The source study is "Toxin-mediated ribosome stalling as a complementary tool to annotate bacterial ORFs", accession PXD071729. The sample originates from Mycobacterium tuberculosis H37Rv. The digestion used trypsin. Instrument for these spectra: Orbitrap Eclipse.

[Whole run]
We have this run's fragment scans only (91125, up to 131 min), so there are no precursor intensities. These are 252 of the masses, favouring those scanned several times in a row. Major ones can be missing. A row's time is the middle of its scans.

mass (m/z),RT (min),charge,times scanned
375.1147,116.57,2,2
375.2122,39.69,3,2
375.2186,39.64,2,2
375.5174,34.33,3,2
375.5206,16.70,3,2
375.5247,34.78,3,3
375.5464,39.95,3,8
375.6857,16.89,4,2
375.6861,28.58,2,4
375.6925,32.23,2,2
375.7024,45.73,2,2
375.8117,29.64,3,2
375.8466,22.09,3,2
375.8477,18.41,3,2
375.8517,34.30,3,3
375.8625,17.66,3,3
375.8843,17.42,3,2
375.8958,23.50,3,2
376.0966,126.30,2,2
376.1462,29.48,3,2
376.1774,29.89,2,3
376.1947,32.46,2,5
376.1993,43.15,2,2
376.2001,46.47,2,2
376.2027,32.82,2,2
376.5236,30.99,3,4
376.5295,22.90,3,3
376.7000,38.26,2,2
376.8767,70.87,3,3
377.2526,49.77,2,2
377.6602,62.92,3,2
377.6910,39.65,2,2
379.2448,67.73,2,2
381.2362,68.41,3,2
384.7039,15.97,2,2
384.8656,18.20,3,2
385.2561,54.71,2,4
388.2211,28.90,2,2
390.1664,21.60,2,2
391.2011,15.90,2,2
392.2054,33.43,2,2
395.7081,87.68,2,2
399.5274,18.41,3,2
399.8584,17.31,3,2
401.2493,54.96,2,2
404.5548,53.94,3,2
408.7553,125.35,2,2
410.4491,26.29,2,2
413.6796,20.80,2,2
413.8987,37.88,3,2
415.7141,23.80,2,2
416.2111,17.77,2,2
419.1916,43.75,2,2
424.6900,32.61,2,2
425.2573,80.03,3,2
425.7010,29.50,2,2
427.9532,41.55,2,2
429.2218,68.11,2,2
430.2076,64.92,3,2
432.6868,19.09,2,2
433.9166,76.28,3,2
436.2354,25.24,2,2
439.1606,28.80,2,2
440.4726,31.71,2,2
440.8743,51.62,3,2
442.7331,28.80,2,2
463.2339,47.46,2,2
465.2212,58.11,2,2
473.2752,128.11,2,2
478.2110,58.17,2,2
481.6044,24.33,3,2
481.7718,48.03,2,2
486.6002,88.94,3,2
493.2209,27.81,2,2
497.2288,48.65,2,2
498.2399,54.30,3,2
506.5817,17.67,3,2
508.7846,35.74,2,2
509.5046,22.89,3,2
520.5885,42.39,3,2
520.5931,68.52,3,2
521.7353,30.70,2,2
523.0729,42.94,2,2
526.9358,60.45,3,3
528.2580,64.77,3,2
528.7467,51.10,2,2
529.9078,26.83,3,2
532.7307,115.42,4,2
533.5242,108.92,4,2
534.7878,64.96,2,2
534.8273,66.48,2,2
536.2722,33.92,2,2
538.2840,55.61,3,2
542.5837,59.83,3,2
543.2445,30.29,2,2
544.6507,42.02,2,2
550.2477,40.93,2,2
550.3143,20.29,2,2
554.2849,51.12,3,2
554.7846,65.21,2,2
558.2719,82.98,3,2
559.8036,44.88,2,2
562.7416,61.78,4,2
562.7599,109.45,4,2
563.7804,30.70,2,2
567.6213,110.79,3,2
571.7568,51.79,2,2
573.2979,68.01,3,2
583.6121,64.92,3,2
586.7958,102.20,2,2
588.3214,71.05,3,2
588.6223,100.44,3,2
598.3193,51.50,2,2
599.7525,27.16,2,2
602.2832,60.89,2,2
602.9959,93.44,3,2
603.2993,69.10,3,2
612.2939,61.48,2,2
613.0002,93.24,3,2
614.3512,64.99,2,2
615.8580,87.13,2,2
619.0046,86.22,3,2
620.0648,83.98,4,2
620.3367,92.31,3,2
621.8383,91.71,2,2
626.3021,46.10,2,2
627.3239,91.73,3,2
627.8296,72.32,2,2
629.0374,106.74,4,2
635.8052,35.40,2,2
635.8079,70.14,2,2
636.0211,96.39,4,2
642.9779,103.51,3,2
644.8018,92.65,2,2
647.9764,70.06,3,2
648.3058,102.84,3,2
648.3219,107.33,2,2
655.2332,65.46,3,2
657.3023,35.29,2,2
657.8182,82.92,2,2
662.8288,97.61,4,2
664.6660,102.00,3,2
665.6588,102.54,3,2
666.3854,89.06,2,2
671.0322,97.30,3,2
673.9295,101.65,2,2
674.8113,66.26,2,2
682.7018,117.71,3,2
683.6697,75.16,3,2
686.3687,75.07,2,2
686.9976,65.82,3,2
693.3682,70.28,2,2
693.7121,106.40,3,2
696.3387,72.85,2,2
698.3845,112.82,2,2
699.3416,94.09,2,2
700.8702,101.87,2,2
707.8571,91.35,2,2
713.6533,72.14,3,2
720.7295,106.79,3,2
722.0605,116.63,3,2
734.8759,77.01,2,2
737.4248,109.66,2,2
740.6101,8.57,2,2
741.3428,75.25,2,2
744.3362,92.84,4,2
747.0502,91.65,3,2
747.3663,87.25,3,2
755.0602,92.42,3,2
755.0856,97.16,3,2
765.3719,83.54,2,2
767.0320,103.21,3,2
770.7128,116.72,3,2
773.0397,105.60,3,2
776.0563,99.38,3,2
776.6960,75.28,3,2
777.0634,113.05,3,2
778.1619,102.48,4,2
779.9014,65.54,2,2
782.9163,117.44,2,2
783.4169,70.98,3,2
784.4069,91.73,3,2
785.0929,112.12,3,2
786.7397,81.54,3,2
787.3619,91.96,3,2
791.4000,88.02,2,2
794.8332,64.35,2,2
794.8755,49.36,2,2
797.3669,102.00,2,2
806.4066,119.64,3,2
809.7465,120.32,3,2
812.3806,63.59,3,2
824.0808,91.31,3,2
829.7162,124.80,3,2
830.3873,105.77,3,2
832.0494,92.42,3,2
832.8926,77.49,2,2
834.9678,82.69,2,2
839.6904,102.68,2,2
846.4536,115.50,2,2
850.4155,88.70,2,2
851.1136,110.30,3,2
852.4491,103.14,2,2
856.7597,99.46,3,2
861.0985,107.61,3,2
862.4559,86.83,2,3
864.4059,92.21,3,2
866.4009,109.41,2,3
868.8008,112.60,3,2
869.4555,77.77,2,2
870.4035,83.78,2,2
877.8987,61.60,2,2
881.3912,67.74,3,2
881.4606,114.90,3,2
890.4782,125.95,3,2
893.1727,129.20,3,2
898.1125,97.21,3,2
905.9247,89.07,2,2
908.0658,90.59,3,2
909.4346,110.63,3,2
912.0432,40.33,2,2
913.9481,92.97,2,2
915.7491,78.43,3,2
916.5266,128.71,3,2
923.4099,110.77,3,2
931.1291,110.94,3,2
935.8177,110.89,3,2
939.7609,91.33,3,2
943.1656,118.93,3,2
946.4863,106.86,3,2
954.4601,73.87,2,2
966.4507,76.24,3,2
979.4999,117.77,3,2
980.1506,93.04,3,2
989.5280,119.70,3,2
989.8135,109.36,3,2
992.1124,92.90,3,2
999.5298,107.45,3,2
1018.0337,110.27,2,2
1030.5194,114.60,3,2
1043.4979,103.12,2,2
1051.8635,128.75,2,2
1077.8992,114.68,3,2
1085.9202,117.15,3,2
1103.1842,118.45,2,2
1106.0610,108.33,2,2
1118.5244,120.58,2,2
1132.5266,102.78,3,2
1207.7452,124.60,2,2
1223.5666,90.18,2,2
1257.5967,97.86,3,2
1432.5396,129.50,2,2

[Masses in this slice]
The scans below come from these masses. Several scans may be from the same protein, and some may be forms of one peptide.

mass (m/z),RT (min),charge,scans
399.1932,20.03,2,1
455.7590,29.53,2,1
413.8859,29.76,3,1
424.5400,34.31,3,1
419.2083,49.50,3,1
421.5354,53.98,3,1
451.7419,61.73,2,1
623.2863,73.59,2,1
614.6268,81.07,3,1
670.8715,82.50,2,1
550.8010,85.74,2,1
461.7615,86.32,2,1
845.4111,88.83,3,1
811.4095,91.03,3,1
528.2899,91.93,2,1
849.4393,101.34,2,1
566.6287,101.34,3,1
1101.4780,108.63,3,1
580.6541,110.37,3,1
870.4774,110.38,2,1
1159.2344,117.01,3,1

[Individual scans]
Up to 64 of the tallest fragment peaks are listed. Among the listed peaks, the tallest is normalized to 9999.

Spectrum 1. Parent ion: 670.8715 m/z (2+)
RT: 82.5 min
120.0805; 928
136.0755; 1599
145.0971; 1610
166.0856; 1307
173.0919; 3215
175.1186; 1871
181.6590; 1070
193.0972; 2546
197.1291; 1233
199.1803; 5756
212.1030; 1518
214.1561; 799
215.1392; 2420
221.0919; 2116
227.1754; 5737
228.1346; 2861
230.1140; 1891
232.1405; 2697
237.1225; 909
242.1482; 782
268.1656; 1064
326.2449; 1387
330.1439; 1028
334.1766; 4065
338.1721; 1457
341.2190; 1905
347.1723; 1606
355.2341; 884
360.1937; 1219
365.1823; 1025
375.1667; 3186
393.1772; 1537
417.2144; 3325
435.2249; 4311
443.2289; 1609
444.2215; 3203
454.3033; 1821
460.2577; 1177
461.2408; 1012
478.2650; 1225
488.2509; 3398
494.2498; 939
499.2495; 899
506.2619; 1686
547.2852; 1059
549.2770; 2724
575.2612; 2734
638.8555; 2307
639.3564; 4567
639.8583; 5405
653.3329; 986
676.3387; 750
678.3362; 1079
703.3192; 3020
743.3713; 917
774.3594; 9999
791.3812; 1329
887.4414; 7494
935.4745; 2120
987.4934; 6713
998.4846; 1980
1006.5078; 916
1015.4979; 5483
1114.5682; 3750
Interpretation: ILVQIAQMPDGR
Match confidence: confident
Close rivals: none close
Peak identities:
175.1186  y1+
199.1803  a2+
214.1561  QI-CO internal
227.1754  b2+
228.1346  VQ internal
232.1405  y2+
242.1482  QI internal
326.2449  b3+
330.1439  y3-NH3+
341.2190  LVQ internal
444.2215  y4+
454.3033  b4+
499.2495  y9-H2O++
549.2770  y10-NH3++
575.2612  y5+
703.3192  y6+
774.3594  y7+
887.4414  y8+
1015.4979  y9+
1114.5682  y10+

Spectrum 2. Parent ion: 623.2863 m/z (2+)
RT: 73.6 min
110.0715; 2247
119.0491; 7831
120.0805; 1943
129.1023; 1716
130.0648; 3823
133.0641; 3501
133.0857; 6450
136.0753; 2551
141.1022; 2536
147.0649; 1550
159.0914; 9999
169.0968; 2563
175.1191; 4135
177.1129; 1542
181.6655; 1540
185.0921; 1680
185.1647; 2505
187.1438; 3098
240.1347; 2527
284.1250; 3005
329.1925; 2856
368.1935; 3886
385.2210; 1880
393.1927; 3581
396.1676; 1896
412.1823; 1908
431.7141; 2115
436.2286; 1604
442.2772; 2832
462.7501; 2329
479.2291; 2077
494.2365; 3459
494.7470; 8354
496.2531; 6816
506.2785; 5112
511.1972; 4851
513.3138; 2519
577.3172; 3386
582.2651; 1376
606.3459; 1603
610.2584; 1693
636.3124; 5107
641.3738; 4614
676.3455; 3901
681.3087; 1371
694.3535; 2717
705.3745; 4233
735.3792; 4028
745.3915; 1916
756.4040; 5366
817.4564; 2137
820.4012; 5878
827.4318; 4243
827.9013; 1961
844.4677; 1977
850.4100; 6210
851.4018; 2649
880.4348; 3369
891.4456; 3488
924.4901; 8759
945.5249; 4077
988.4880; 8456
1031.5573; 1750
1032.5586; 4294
Interpretation: (-17.03)-QFHDVAENFR
Match confidence: confident
Close rivals: none close
Peak identities:
110.0715  Imm-H
120.0805  Imm-F
175.1191  y1+
368.1935  y6++
396.1676  b3+
436.2286  y3+
494.2365  y8++
511.1972  b4+
582.2651  a5+
610.2584  b5+
636.3124  y5+
681.3087  b6+
735.3792  y6+
850.4100  y7+

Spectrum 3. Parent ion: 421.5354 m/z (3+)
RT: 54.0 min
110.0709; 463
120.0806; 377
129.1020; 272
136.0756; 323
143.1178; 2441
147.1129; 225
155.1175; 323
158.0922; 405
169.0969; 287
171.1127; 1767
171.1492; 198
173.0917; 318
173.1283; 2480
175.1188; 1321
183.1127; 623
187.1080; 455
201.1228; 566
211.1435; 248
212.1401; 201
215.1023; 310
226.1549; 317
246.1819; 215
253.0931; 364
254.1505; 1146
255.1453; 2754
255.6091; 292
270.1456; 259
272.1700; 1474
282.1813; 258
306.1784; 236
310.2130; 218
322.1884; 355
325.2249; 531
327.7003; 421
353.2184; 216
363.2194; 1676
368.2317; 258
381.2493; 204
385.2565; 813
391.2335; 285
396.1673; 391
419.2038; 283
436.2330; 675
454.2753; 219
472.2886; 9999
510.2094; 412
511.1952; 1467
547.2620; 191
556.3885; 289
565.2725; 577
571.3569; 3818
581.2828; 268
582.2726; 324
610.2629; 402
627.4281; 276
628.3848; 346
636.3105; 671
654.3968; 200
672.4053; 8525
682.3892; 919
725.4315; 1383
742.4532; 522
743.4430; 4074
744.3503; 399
Against scan 2, this peptide measures about 17.03 Da heavier. Shared peaks include that scan's y1+, y3+ and y5+.
Interpretation: QFHDVAENFR
Match confidence: probable
Close rivals: none close
Peak identities:
110.0709  Imm-H
120.0806  Imm-F
158.0922  y1-NH3+
175.1188  y1+
255.6091  b4-H2O++
322.1884  y2+
396.1673  b3-NH3+
419.2038  y3-NH3+
436.2330  y3+
510.2094  b4-H2O+
511.1952  b4-NH3+
547.2620  y4-H2O+
565.2725  y4+
610.2629  b5-NH3+
636.3105  y5+
Likely also present: VATVSLPR [z=2] - b2+ 171.1127, y2+ 272.1700, y3+ 385.2565, y4+ 472.2886, y5+ 571.3569, y6+ 672.4053, y7+ 743.4430

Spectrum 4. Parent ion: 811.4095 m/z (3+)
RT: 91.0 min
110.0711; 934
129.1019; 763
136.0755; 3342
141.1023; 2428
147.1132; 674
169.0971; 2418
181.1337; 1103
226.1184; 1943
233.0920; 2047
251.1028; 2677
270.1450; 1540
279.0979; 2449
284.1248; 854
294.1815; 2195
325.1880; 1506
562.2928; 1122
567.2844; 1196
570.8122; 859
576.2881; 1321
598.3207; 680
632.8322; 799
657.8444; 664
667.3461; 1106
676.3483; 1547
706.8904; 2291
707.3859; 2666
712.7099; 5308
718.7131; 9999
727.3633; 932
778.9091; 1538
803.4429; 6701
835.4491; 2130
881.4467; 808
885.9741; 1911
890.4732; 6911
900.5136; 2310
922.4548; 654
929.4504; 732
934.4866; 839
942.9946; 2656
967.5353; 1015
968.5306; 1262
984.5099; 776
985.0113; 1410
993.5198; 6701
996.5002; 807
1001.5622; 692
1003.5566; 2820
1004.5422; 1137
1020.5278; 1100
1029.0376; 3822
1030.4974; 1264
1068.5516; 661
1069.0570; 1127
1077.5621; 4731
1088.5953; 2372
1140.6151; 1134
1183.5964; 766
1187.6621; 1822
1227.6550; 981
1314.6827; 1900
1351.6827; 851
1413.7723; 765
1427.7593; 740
Interpretation: YDPATNTLEISSHLSPGQQVFK
Match confidence: confident
Close rivals: none close
Peak identities:
110.0711  Imm-H
129.1019  y1-H2O+
136.0755  Imm-Y
141.1023  PA-CO internal
147.1132  y1+
169.0971  PA internal
251.1028  a2+
270.1450  PAT internal
279.0979  b2+
284.1248  DPA internal
294.1815  y2+
325.1880  y5++
570.8122  y10++
598.3207  PATNTL internal
657.8444  y12++
718.7131  y20+++
778.9091  y14++
803.4429  y7+
835.4491  y15++
885.9741  y16++
890.4732  y8+
934.4866  y17-NH3++
942.9946  y17++
984.5099  y18-H2O++
985.0113  y18-NH3++
993.5198  y18++
1003.5566  y9+
1020.5278  y19-NH3++
1029.0376  y19++
1068.5516  y20-H2O++
1069.0570  y20-NH3++
1077.5621  y20++
1140.6151  y10+
1227.6550  y11+
1314.6827  y12+
1427.7593  y13+

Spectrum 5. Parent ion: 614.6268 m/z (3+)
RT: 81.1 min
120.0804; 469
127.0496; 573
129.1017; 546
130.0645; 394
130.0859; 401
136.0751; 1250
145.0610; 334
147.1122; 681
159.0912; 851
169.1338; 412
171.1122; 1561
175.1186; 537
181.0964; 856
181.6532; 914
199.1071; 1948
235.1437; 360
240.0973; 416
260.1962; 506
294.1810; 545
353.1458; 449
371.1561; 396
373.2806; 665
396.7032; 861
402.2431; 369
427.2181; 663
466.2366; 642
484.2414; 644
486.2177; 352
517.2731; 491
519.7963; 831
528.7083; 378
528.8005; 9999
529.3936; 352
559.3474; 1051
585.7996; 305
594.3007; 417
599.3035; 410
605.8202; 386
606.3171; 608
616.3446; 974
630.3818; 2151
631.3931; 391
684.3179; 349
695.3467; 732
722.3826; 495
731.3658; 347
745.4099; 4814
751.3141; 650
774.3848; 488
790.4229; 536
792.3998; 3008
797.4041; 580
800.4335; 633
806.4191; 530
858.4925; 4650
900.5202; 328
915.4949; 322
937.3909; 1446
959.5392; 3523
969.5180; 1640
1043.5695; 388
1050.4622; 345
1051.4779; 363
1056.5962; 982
Interpretation: KFDC(+57.02)EAWIPTQGAYR
Match confidence: confident
Close rivals: none close
Peak identities:
120.0804  Imm-F
136.0751  Imm-Y
159.0912  Imm-W
175.1186  y1+
396.7032  y7++
466.2366  y4+
594.3007  y5+
695.3467  y6+
751.3141  b6+
774.3848  y7-H2O+
792.3998  y7+
937.3909  b7+
1050.4622  b8+
Likely also present: GDPTLDAGELLK [z=2] - y1+ 147.1122, y2+ 260.1962, b4+ 371.1561, y3+ 373.2806, b5+ 484.2414, y5+ 559.3474, y6+ 630.3818, y7+ 745.4099, y8+ 858.4925, y9+ 959.5392, y10+ 1056.5962

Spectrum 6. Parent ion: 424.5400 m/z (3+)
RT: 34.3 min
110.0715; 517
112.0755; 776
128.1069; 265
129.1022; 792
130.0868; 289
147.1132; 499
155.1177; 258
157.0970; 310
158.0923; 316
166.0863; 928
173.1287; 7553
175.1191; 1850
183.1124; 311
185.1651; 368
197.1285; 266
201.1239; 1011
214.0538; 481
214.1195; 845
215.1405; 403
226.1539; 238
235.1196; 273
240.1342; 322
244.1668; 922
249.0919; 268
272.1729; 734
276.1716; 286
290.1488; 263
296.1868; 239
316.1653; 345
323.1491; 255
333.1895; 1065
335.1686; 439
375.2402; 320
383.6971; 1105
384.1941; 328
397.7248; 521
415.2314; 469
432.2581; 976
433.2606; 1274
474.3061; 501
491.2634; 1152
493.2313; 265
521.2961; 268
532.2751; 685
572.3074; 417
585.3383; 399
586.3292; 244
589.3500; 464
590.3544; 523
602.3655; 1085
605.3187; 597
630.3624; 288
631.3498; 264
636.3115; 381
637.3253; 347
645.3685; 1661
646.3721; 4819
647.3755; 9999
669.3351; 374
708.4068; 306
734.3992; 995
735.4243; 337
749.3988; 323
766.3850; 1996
Interpretation: GSITM(+15.99)PHEEVR
Match confidence: probable
Close rivals: none close
Peak identities:
110.0715  Imm-H
158.0923  y1-NH3+
175.1191  y1+
240.1342  b3-H2O+
335.1686  y5++
383.6971  y6++
532.2751  y4+
636.3115  p++
669.3351  y5+
766.3850  y6+

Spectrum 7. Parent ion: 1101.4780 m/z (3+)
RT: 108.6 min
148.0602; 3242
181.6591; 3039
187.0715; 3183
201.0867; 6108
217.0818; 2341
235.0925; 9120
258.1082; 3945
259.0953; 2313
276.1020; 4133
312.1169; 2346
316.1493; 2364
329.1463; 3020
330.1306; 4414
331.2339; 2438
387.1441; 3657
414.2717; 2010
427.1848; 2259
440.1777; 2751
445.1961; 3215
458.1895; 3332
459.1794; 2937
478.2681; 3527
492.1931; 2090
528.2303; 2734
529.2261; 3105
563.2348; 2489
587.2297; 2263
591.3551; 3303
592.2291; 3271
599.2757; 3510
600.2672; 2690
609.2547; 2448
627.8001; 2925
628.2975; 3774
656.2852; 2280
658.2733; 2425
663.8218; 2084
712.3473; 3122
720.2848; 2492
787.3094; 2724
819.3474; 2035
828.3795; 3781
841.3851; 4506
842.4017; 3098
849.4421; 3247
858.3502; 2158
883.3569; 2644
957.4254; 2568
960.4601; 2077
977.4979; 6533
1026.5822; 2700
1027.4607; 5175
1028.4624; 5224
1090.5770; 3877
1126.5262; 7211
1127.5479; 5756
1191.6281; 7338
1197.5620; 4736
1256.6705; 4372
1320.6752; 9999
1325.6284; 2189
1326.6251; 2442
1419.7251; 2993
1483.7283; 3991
Interpretation: APTAEELEGEVAGAEEAEEAAVEAGEAEAAGESE
Match confidence: probable
Close rivals: none close
Peak identities:
148.0602  y1+
217.0818  y2-H2O+
235.0925  y2+
258.1082  GAE internal
312.1169  AEE-H2O internal
329.1463  AGAE internal
330.1306  AEE internal
492.1931  y5+
528.2303  PTAEE internal
563.2348  y6+
599.2757  b6+
712.3473  b7+
841.3851  b8+
1027.4607  b10+
1028.4624  b10+ isotope
1126.5262  b11+
1197.5620  b12+
1325.6284  b14+
1326.6251  b14+ isotope
Likely also present: SDLEM(+15.99)QYETLQEELM(+15.99)ALK [z=2] - b3+ 316.1493, y3+ 331.2339, b4+ 445.1961, y4+ 478.2681, y5+ 591.3551, b5+ 592.2291, b6+ 720.2848, y7+ 849.4421, y8+ 977.4979, y9+ 1090.5770, y10+ 1191.6281, y11+ 1320.6752, y12+ 1483.7283

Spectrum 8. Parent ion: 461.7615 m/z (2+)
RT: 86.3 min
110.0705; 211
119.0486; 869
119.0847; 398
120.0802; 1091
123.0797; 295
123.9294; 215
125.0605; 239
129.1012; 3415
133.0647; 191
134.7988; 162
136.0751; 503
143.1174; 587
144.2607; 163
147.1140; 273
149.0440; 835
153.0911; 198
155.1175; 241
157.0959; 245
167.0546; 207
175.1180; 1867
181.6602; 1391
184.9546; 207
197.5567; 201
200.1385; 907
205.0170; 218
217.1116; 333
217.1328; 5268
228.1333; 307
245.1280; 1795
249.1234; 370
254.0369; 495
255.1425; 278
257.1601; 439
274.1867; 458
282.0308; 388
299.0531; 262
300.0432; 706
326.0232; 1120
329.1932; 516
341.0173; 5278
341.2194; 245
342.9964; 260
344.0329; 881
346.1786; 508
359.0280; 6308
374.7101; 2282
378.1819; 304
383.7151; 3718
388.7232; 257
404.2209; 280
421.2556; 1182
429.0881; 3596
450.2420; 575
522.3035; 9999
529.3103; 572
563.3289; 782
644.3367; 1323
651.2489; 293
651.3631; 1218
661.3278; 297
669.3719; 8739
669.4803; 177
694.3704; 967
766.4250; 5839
Interpretation: GVPFTFVR
Match confidence: confident
Close rivals: none close
Peak identities:
120.0802  Imm-F
129.1012  a2+
157.0959  b2+
175.1180  y1+
217.1328  PF-CO internal
245.1280  PF internal
249.1234  FT internal
257.1601  y2-NH3+
274.1867  y2+
346.1786  PFT internal
374.7101  y6-H2O++
383.7151  y6++
421.2556  y3+
522.3035  y4+
651.3631  y5-H2O+
669.3719  y5+
766.4250  y6+
Likely also present: VAVAVNALDSIGPR [z=3] - y3+ 329.1932, b4+ 341.2194, y5+ 529.3103, y6+ 644.3367

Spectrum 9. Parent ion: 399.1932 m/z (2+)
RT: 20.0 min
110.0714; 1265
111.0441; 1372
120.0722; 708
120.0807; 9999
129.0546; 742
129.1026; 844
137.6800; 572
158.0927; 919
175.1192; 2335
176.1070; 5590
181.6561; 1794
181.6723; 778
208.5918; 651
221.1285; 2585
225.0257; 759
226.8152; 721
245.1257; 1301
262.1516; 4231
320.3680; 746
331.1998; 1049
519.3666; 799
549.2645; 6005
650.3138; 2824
Interpretation: FTSAESR
Match confidence: likely
Close rivals: none close
Peak identities:
120.0807  Imm-F
158.0927  y1-NH3+
175.1192  y1+
221.1285  a2+
245.1257  y2-NH3+
262.1516  y2+
549.2645  y5+
650.3138  y6+

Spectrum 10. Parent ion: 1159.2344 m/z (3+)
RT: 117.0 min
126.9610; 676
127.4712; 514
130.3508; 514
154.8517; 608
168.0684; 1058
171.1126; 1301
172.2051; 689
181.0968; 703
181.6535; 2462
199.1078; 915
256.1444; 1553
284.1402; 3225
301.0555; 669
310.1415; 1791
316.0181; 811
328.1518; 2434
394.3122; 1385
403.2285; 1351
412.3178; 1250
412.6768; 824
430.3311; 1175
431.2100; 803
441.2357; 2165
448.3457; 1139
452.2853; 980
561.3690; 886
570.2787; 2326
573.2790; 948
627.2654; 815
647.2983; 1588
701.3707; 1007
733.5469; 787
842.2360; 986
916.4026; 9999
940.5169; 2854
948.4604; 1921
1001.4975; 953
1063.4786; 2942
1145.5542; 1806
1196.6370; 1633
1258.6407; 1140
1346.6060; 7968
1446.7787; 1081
Interpretation: unknown

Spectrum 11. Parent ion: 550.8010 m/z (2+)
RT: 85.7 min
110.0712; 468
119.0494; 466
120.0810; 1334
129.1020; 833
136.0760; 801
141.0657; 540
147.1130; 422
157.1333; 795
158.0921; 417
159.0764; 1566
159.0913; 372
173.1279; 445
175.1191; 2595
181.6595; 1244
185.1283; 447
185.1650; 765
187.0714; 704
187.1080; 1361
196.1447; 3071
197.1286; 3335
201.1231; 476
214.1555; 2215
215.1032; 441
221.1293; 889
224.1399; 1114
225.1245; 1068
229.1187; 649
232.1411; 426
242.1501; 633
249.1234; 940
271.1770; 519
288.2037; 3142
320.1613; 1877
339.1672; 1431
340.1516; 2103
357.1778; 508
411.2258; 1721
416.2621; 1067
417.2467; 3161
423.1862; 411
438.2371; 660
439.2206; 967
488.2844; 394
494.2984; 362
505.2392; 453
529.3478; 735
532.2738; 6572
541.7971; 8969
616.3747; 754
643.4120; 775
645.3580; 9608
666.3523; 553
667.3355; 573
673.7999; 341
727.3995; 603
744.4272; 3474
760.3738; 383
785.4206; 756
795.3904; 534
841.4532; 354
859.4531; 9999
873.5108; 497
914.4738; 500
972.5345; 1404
Interpretation: QLDVIDELR
Match confidence: confident
Close rivals: none close
Peak identities:
158.0921  y1-NH3+
175.1191  y1+
187.1080  DV-CO internal
201.1231  LD-CO internal
214.1555  a2+
215.1032  DV internal
224.1399  b2-H2O+
225.1245  b2-NH3+
229.1187  LD internal
242.1501  b2+
271.1770  y2-NH3+
288.2037  y2+
339.1672  b3-H2O+
340.1516  b3-NH3+
357.1778  b3+
417.2467  y3+
438.2371  b4-H2O+
439.2206  b4-NH3+
532.2738  y4+
541.7971  p-H2O++
645.3580  y5+
666.3523  b6-H2O+
667.3355  b6-NH3+
727.3995  y6-NH3+
744.4272  y6+
795.3904  b7-H2O+
859.4531  y7+
972.5345  y8+

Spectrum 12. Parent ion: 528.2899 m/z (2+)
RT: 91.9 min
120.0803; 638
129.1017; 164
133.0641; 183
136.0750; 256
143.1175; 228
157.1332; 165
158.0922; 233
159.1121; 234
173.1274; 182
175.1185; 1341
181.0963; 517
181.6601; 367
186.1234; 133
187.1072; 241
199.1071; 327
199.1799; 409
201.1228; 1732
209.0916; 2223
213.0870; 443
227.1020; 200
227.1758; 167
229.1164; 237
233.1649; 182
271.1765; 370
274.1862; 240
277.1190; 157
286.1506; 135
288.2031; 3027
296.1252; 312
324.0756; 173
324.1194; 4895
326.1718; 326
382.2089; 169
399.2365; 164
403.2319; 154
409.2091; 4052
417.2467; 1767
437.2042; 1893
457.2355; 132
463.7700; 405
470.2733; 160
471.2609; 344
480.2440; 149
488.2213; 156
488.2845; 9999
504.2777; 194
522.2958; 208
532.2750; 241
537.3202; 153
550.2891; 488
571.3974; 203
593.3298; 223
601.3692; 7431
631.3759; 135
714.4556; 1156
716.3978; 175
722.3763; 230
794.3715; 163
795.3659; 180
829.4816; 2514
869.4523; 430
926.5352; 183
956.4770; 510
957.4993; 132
Interpretation: EPDLLAELR
Match confidence: confident
Close rivals: none close
Peak identities:
158.0922  y1-NH3+
175.1185  y1+
199.1071  a2+
199.1799  LL-CO internal
209.0916  b2-H2O+
213.0870  PD internal
227.1020  b2+
227.1758  LL internal
271.1765  y2-NH3+
288.2031  y2+
324.1194  b3-H2O+
326.1718  PDL internal
399.2365  y3-H2O+
417.2467  y3+
437.2042  b4-H2O+
463.7700  y8++
470.2733  y4-H2O+
471.2609  y4-NH3+
488.2845  y4+
550.2891  b5-H2O+
601.3692  y5+
714.4556  y6+
829.4816  y7+
926.5352  y8+

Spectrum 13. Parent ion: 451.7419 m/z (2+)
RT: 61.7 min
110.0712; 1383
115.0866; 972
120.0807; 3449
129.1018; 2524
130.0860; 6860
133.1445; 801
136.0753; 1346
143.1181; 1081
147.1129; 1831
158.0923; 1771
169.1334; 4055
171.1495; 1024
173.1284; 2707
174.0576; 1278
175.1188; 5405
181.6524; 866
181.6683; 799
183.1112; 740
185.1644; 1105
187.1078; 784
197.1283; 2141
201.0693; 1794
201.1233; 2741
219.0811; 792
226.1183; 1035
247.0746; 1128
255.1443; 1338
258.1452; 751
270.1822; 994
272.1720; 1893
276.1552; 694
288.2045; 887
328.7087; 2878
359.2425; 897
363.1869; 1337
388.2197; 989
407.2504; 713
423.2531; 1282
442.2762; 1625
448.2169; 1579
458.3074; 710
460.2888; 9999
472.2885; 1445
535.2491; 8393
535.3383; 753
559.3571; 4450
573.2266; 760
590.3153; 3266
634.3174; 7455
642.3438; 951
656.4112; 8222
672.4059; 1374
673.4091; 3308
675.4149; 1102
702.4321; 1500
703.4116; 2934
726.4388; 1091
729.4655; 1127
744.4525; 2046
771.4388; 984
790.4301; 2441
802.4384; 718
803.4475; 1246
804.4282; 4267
Interpretation: MDPVTALR
Match confidence: confident
Close rivals: none close
Peak identities:
158.0923  y1-NH3+
175.1188  y1+
219.0811  a2+
247.0746  b2+
288.2045  y2+
328.7087  y6++
359.2425  y3+
442.2762  y4-H2O+
460.2888  y4+
559.3571  y5+
656.4112  y6+
771.4388  y7+

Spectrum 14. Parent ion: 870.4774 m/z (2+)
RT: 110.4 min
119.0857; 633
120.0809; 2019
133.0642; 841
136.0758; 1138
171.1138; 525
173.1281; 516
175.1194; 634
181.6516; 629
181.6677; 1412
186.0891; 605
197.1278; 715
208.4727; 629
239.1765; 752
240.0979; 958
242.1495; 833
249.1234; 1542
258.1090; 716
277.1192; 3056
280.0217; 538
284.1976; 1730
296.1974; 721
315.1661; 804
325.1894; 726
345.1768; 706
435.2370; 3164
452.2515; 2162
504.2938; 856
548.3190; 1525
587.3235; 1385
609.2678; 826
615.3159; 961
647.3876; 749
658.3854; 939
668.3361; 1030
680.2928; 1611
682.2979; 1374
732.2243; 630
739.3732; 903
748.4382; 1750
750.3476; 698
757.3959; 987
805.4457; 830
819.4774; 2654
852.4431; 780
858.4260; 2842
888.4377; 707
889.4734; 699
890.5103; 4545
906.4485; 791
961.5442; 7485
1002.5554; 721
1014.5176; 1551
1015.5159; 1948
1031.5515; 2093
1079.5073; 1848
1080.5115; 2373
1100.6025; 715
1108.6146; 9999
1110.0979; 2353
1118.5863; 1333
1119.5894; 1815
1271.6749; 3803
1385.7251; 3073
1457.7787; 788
Interpretation: LGLANYFAAATVLPYR
Match confidence: confident
Close rivals: none close
Peak identities:
120.0809  Imm-F
136.0758  Imm-Y
171.1138  b2+
175.1194  y1+
186.0891  AN internal
242.1495  GLA internal
284.1976  b3+
315.1661  AAAT internal
435.2370  y3+
452.2515  b5-NH3+
548.3190  y4+
615.3159  b6-NH3+
647.3876  y5+
748.4382  y6+
819.4774  y7+
890.5103  y8+
961.5442  y9+
1108.6146  y10+
1271.6749  y11+
1385.7251  y12+

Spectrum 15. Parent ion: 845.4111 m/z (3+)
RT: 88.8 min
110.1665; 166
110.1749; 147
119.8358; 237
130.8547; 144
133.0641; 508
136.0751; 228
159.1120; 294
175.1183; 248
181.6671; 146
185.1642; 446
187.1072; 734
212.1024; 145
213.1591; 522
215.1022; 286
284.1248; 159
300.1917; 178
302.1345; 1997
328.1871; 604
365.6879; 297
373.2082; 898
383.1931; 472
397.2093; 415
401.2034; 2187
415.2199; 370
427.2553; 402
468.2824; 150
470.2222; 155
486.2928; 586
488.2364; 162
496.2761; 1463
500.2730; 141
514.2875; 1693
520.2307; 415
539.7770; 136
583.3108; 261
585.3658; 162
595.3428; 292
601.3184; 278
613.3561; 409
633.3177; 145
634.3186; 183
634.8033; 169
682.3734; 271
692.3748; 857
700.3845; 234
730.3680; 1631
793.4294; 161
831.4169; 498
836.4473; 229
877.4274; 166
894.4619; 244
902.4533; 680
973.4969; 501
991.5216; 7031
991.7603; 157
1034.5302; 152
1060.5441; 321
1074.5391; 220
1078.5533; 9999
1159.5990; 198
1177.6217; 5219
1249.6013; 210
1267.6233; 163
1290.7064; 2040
Interpretation: LVYSEGLDLSGDPNTAATPIGAGC(+57.02)R
Match confidence: probable
Close rivals: none close
Peak identities:
136.0751  Imm-Y
175.1183  y1+
185.1642  a2+
213.1591  b2+
365.6879  y7++
520.2307  y5+
633.3177  y6+
634.3186  y13-H2O++
634.8033  y13-NH3++
730.3680  y7+
831.4169  y8+
877.4274  b8+
902.4533  y9+
973.4969  y10+
1074.5391  y11+
1249.6013  b12+
1267.6233  y13-H2O+
Likely also present: SVDVLVSPTTPTTAFR [z=2] - b2+ 187.1072, b3+ 302.1345, b4+ 401.2034, b5+ 514.2875, b6+ 613.3561, y6+ 692.3748, b7+ 700.3845, y9+ 991.5216, y10+ 1078.5533, y11+ 1177.6217, y12+ 1290.7064

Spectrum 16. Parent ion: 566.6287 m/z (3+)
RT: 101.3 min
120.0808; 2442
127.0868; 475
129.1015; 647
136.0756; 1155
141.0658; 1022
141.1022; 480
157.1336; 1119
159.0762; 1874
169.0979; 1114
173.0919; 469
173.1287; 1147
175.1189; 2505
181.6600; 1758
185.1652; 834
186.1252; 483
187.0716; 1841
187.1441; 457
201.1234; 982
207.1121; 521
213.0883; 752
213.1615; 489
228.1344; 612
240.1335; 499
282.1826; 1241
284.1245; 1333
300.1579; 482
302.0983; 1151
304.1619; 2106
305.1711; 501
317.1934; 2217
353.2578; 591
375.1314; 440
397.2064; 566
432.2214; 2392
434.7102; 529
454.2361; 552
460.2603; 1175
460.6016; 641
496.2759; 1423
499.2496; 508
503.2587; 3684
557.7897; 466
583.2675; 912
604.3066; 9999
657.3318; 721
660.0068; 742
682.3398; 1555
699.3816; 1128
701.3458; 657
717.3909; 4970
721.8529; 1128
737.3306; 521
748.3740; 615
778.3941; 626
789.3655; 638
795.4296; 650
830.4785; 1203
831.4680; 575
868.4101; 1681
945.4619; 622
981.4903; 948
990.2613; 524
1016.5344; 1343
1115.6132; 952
Interpretation: GEDPALVDALLTADAAR
Match confidence: confident
Close rivals: none close
Peak identities:
141.1022  PA-CO internal
159.0762  a2+
169.0979  PA internal
173.0919  TA internal
175.1189  y1+
185.1652  LV-CO internal
187.0716  b2+
213.0883  DP internal
213.1615  LV internal
282.1826  PAL internal
284.1245  DPA internal
300.1579  DAL internal
302.0983  b3+
317.1934  y3+
397.2064  DPAL internal
432.2214  y4+
496.2759  PALVD internal
503.2587  y5+
583.2675  b6+
604.3066  y6+
682.3398  b7+
699.3816  y7-H2O+
717.3909  y7+
830.4785  y8+
868.4101  b9+
981.4903  b10+
1016.5344  y10+
1115.6132  y11+

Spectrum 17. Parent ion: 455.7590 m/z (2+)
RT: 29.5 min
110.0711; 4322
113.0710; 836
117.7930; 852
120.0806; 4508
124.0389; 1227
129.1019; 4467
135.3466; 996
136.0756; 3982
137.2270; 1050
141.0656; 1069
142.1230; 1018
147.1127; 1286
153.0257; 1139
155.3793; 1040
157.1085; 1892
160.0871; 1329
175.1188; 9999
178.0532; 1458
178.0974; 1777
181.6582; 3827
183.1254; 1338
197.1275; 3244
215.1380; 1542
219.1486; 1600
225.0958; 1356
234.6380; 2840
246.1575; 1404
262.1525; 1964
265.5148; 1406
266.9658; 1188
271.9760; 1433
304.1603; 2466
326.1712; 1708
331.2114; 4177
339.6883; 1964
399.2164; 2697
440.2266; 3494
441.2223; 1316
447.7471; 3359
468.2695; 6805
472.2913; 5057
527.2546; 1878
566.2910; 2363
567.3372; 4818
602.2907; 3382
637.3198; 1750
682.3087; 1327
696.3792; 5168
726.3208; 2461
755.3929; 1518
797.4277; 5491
Interpretation: LTEVHGVR
Match confidence: confident
Close rivals: none close
Peak identities:
110.0711  Imm-H
157.1085  y1-H2O+
175.1188  y1+
197.1275  b2-H2O+
215.1380  b2+
234.6380  y4++
326.1712  b3-H2O+
331.2114  y3+
339.6883  y6-H2O++
399.2164  y7++
468.2695  y4+
567.3372  y5+
696.3792  y6+
797.4277  y7+

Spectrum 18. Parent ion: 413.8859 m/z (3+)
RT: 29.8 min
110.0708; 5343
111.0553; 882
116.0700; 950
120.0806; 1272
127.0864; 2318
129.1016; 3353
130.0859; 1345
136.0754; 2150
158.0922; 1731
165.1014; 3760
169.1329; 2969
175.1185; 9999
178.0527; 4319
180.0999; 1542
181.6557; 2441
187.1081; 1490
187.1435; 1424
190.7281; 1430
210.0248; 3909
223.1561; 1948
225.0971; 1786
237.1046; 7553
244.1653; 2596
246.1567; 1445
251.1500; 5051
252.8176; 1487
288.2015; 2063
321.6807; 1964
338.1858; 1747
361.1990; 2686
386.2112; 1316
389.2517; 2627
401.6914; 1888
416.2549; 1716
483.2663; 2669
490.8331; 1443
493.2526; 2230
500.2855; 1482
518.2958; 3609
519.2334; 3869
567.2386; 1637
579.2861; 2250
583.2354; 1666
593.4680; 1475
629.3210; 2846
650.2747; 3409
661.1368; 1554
Interpretation: HLQNTQETLR
Match confidence: confident
Close rivals: none close
Peak identities:
110.0708  Imm-H
158.0922  y1-NH3+
175.1185  y1+
223.1561  a2+
251.1500  b2+
288.2015  y2+
361.1990  b3-H2O+
389.2517  y3+
493.2526  b4+
500.2855  y4-H2O+
518.2958  y4+
629.3210  y5-NH3+

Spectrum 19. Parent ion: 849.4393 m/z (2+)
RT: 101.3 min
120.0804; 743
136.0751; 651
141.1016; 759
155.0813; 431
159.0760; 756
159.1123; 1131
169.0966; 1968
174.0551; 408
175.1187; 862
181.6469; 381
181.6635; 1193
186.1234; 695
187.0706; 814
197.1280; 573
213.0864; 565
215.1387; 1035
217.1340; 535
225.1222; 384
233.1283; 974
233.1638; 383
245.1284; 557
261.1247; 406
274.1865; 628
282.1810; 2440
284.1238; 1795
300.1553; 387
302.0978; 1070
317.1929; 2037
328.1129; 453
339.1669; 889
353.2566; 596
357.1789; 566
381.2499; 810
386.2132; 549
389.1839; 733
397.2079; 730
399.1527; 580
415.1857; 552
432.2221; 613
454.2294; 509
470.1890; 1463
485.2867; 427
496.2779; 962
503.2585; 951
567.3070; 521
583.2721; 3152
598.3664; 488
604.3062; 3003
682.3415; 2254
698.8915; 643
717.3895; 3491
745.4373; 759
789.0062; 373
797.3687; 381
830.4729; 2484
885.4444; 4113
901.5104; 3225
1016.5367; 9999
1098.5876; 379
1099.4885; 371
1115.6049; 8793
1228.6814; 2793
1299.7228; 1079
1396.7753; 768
The same neutral mass as scan 16, at another charge and at about the same time. Recurring here: scan 16's y3+, y4+, y5+, y6+, y7+, y8+, y10+ and y11+.
Interpretation: GEDPALVDALLTADAAR
Match confidence: confident
Close rivals: none close
Peak identities:
141.1016  PA-CO internal
159.0760  a2+
169.0966  PA internal
175.1187  y1+
187.0706  b2+
197.1280  LT-H2O internal
213.0864  DP internal
215.1387  LT internal
282.1810  PAL internal
284.1238  DPA internal
300.1553  DAL internal
302.0978  b3+
317.1929  y3+
381.2499  PALV internal
397.2079  DPAL internal
399.1527  b4+
432.2221  y4+
470.1890  b5+
496.2779  PALVD internal
503.2585  y5+
583.2721  b6+
604.3062  y6+
682.3415  b7+
698.8915  y14++
717.3895  y7+
797.3687  b8+
830.4729  y8+
901.5104  y9+
1016.5367  y10+
1098.5876  y11-NH3+
1115.6049  y11+
1228.6814  y12+
1299.7228  y13+
1396.7753  y14+
Likely also present: FLDGHPPGYDLTYNDVFIVPNR [z=3] - y3+ 386.2132, y4+ 485.2867, y5+ 598.3664, y6+ 745.4373, b10+ 1099.4885

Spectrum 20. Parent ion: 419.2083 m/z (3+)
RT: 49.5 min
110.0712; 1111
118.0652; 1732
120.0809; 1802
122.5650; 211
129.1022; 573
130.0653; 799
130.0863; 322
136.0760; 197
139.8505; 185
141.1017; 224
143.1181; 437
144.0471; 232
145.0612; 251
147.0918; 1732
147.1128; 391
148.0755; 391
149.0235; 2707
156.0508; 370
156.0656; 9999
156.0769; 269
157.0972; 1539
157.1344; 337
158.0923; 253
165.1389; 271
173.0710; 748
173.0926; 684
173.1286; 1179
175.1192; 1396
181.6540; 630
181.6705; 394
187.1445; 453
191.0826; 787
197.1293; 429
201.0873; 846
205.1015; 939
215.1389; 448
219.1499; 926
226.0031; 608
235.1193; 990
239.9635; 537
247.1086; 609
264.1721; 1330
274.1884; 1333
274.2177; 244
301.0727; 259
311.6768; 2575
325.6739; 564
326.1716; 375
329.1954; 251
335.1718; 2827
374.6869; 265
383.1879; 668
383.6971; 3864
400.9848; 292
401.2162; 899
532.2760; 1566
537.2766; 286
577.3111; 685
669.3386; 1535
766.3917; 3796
Compared with scan 6, the neutral mass is about 16.00 Da lighter. Shared peaks include that scan's y1+, y4+, y5+, y5++, y6+ and y6++.
Interpretation: GSITMPHEEVR
Match confidence: confident
Close rivals: none close
Peak identities:
110.0712  Imm-H
145.0612  b2+
158.0923  y1-NH3+
175.1192  y1+
274.1884  y2+
335.1718  y5++
374.6869  y6-H2O++
383.6971  y6++
532.2760  y4+
669.3386  y5+
766.3917  y6+

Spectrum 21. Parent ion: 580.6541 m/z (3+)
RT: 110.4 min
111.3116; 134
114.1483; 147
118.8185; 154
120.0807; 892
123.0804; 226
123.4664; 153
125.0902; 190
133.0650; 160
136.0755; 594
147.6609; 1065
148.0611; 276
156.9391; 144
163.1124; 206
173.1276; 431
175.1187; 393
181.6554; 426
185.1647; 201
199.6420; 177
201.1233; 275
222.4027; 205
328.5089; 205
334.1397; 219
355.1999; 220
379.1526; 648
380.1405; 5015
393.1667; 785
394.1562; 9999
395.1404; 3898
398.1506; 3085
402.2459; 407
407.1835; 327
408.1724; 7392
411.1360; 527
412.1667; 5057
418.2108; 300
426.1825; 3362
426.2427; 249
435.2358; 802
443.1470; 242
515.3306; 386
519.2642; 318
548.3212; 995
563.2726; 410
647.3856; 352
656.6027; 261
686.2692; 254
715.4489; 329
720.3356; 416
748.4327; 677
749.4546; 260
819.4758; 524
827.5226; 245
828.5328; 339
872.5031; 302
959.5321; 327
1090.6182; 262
Same neutral mass as scan 14, at another charge and at about the same time. Recurring here: scan 14's y1+, y3+, y4+, y5+, y6+ and y7+.
Interpretation: LGLANYFAAATVLPYR
Match confidence: probable
Close rivals: none close
Peak identities:
120.0807  Imm-F
136.0755  Imm-Y
175.1187  y1+
418.2108  y3-NH3+
435.2358  y3+
548.3212  y4+
647.3856  y5+
748.4327  y6+
819.4758  y7+
872.5031  y8-H2O+
1090.6182  y10-H2O+

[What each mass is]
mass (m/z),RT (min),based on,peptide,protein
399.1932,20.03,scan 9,FTSAESR (uncertain),"ramB, if the peptide is right"
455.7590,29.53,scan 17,LTEVHGVR,ramB
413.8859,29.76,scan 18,HLQNTQETLR,Conserved protein (P71738)
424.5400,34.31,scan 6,GSITM(+15.99)PHEEVR,ramB
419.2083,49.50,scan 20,GSITMPHEEVR,ramB
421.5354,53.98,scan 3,QFHDVAENFR,ramB
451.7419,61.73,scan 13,MDPVTALR,Polymerase/histidinol phosphatase N-terminal domain-containing protein (P96221)
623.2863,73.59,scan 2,(-17.03)-QFHDVAENFR,ramB
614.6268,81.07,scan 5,KFDC(+57.02)EAWIPTQGAYR,serS
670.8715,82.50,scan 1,ILVQIAQMPDGR,ramB
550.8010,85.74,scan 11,QLDVIDELR,Polymerase/histidinol phosphatase N-terminal domain-containing protein (P96221)
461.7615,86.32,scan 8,GVPFTFVR,ramB
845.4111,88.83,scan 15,LVYSEGLDLSGDPNTAATPIGAGC(+57.02)R,ramB
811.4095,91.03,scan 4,YDPATNTLEISSHLSPGQQVFK,ramB
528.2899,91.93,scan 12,EPDLLAELR,Polymerase/histidinol phosphatase N-terminal domain-containing protein (P96221)
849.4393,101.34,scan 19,GEDPALVDALLTADAAR,serS
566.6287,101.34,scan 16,GEDPALVDALLTADAAR,serS
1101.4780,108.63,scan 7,APTAEELEGEVAGAEEAEEAAVEAGEAEAAGESE,rplY
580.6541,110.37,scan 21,LGLANYFAAATVLPYR,ramB
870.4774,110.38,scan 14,LGLANYFAAATVLPYR,ramB
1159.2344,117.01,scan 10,not assigned,-

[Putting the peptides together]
- Scans 1, 2, 3, 4, 6, 8, 14, 15, 17, 20 and 21: 8 peptides of HTH-type transcriptional regulator RamB (ramB, P9WMI1). These scans cover residues 137-147, 186-193, 208-229, 263-288, 319-326, 366-377 and 414-438 of its 474 residues. Scan 9 may belong here too.
- Scans 5, 16 and 19: 2 peptides of Serine--tRNA ligase (serS, P9WFT7). These scans cover residues 22-38 and 329-343 of its 419 residues.
- Scans 11, 12 and 13: 3 peptides of Polymerase/histidinol phosphatase N-terminal domain-containing protein (Rv3856c, P96221). These scans cover residues 1-8, 73-81 and 151-159 of its 335 residues.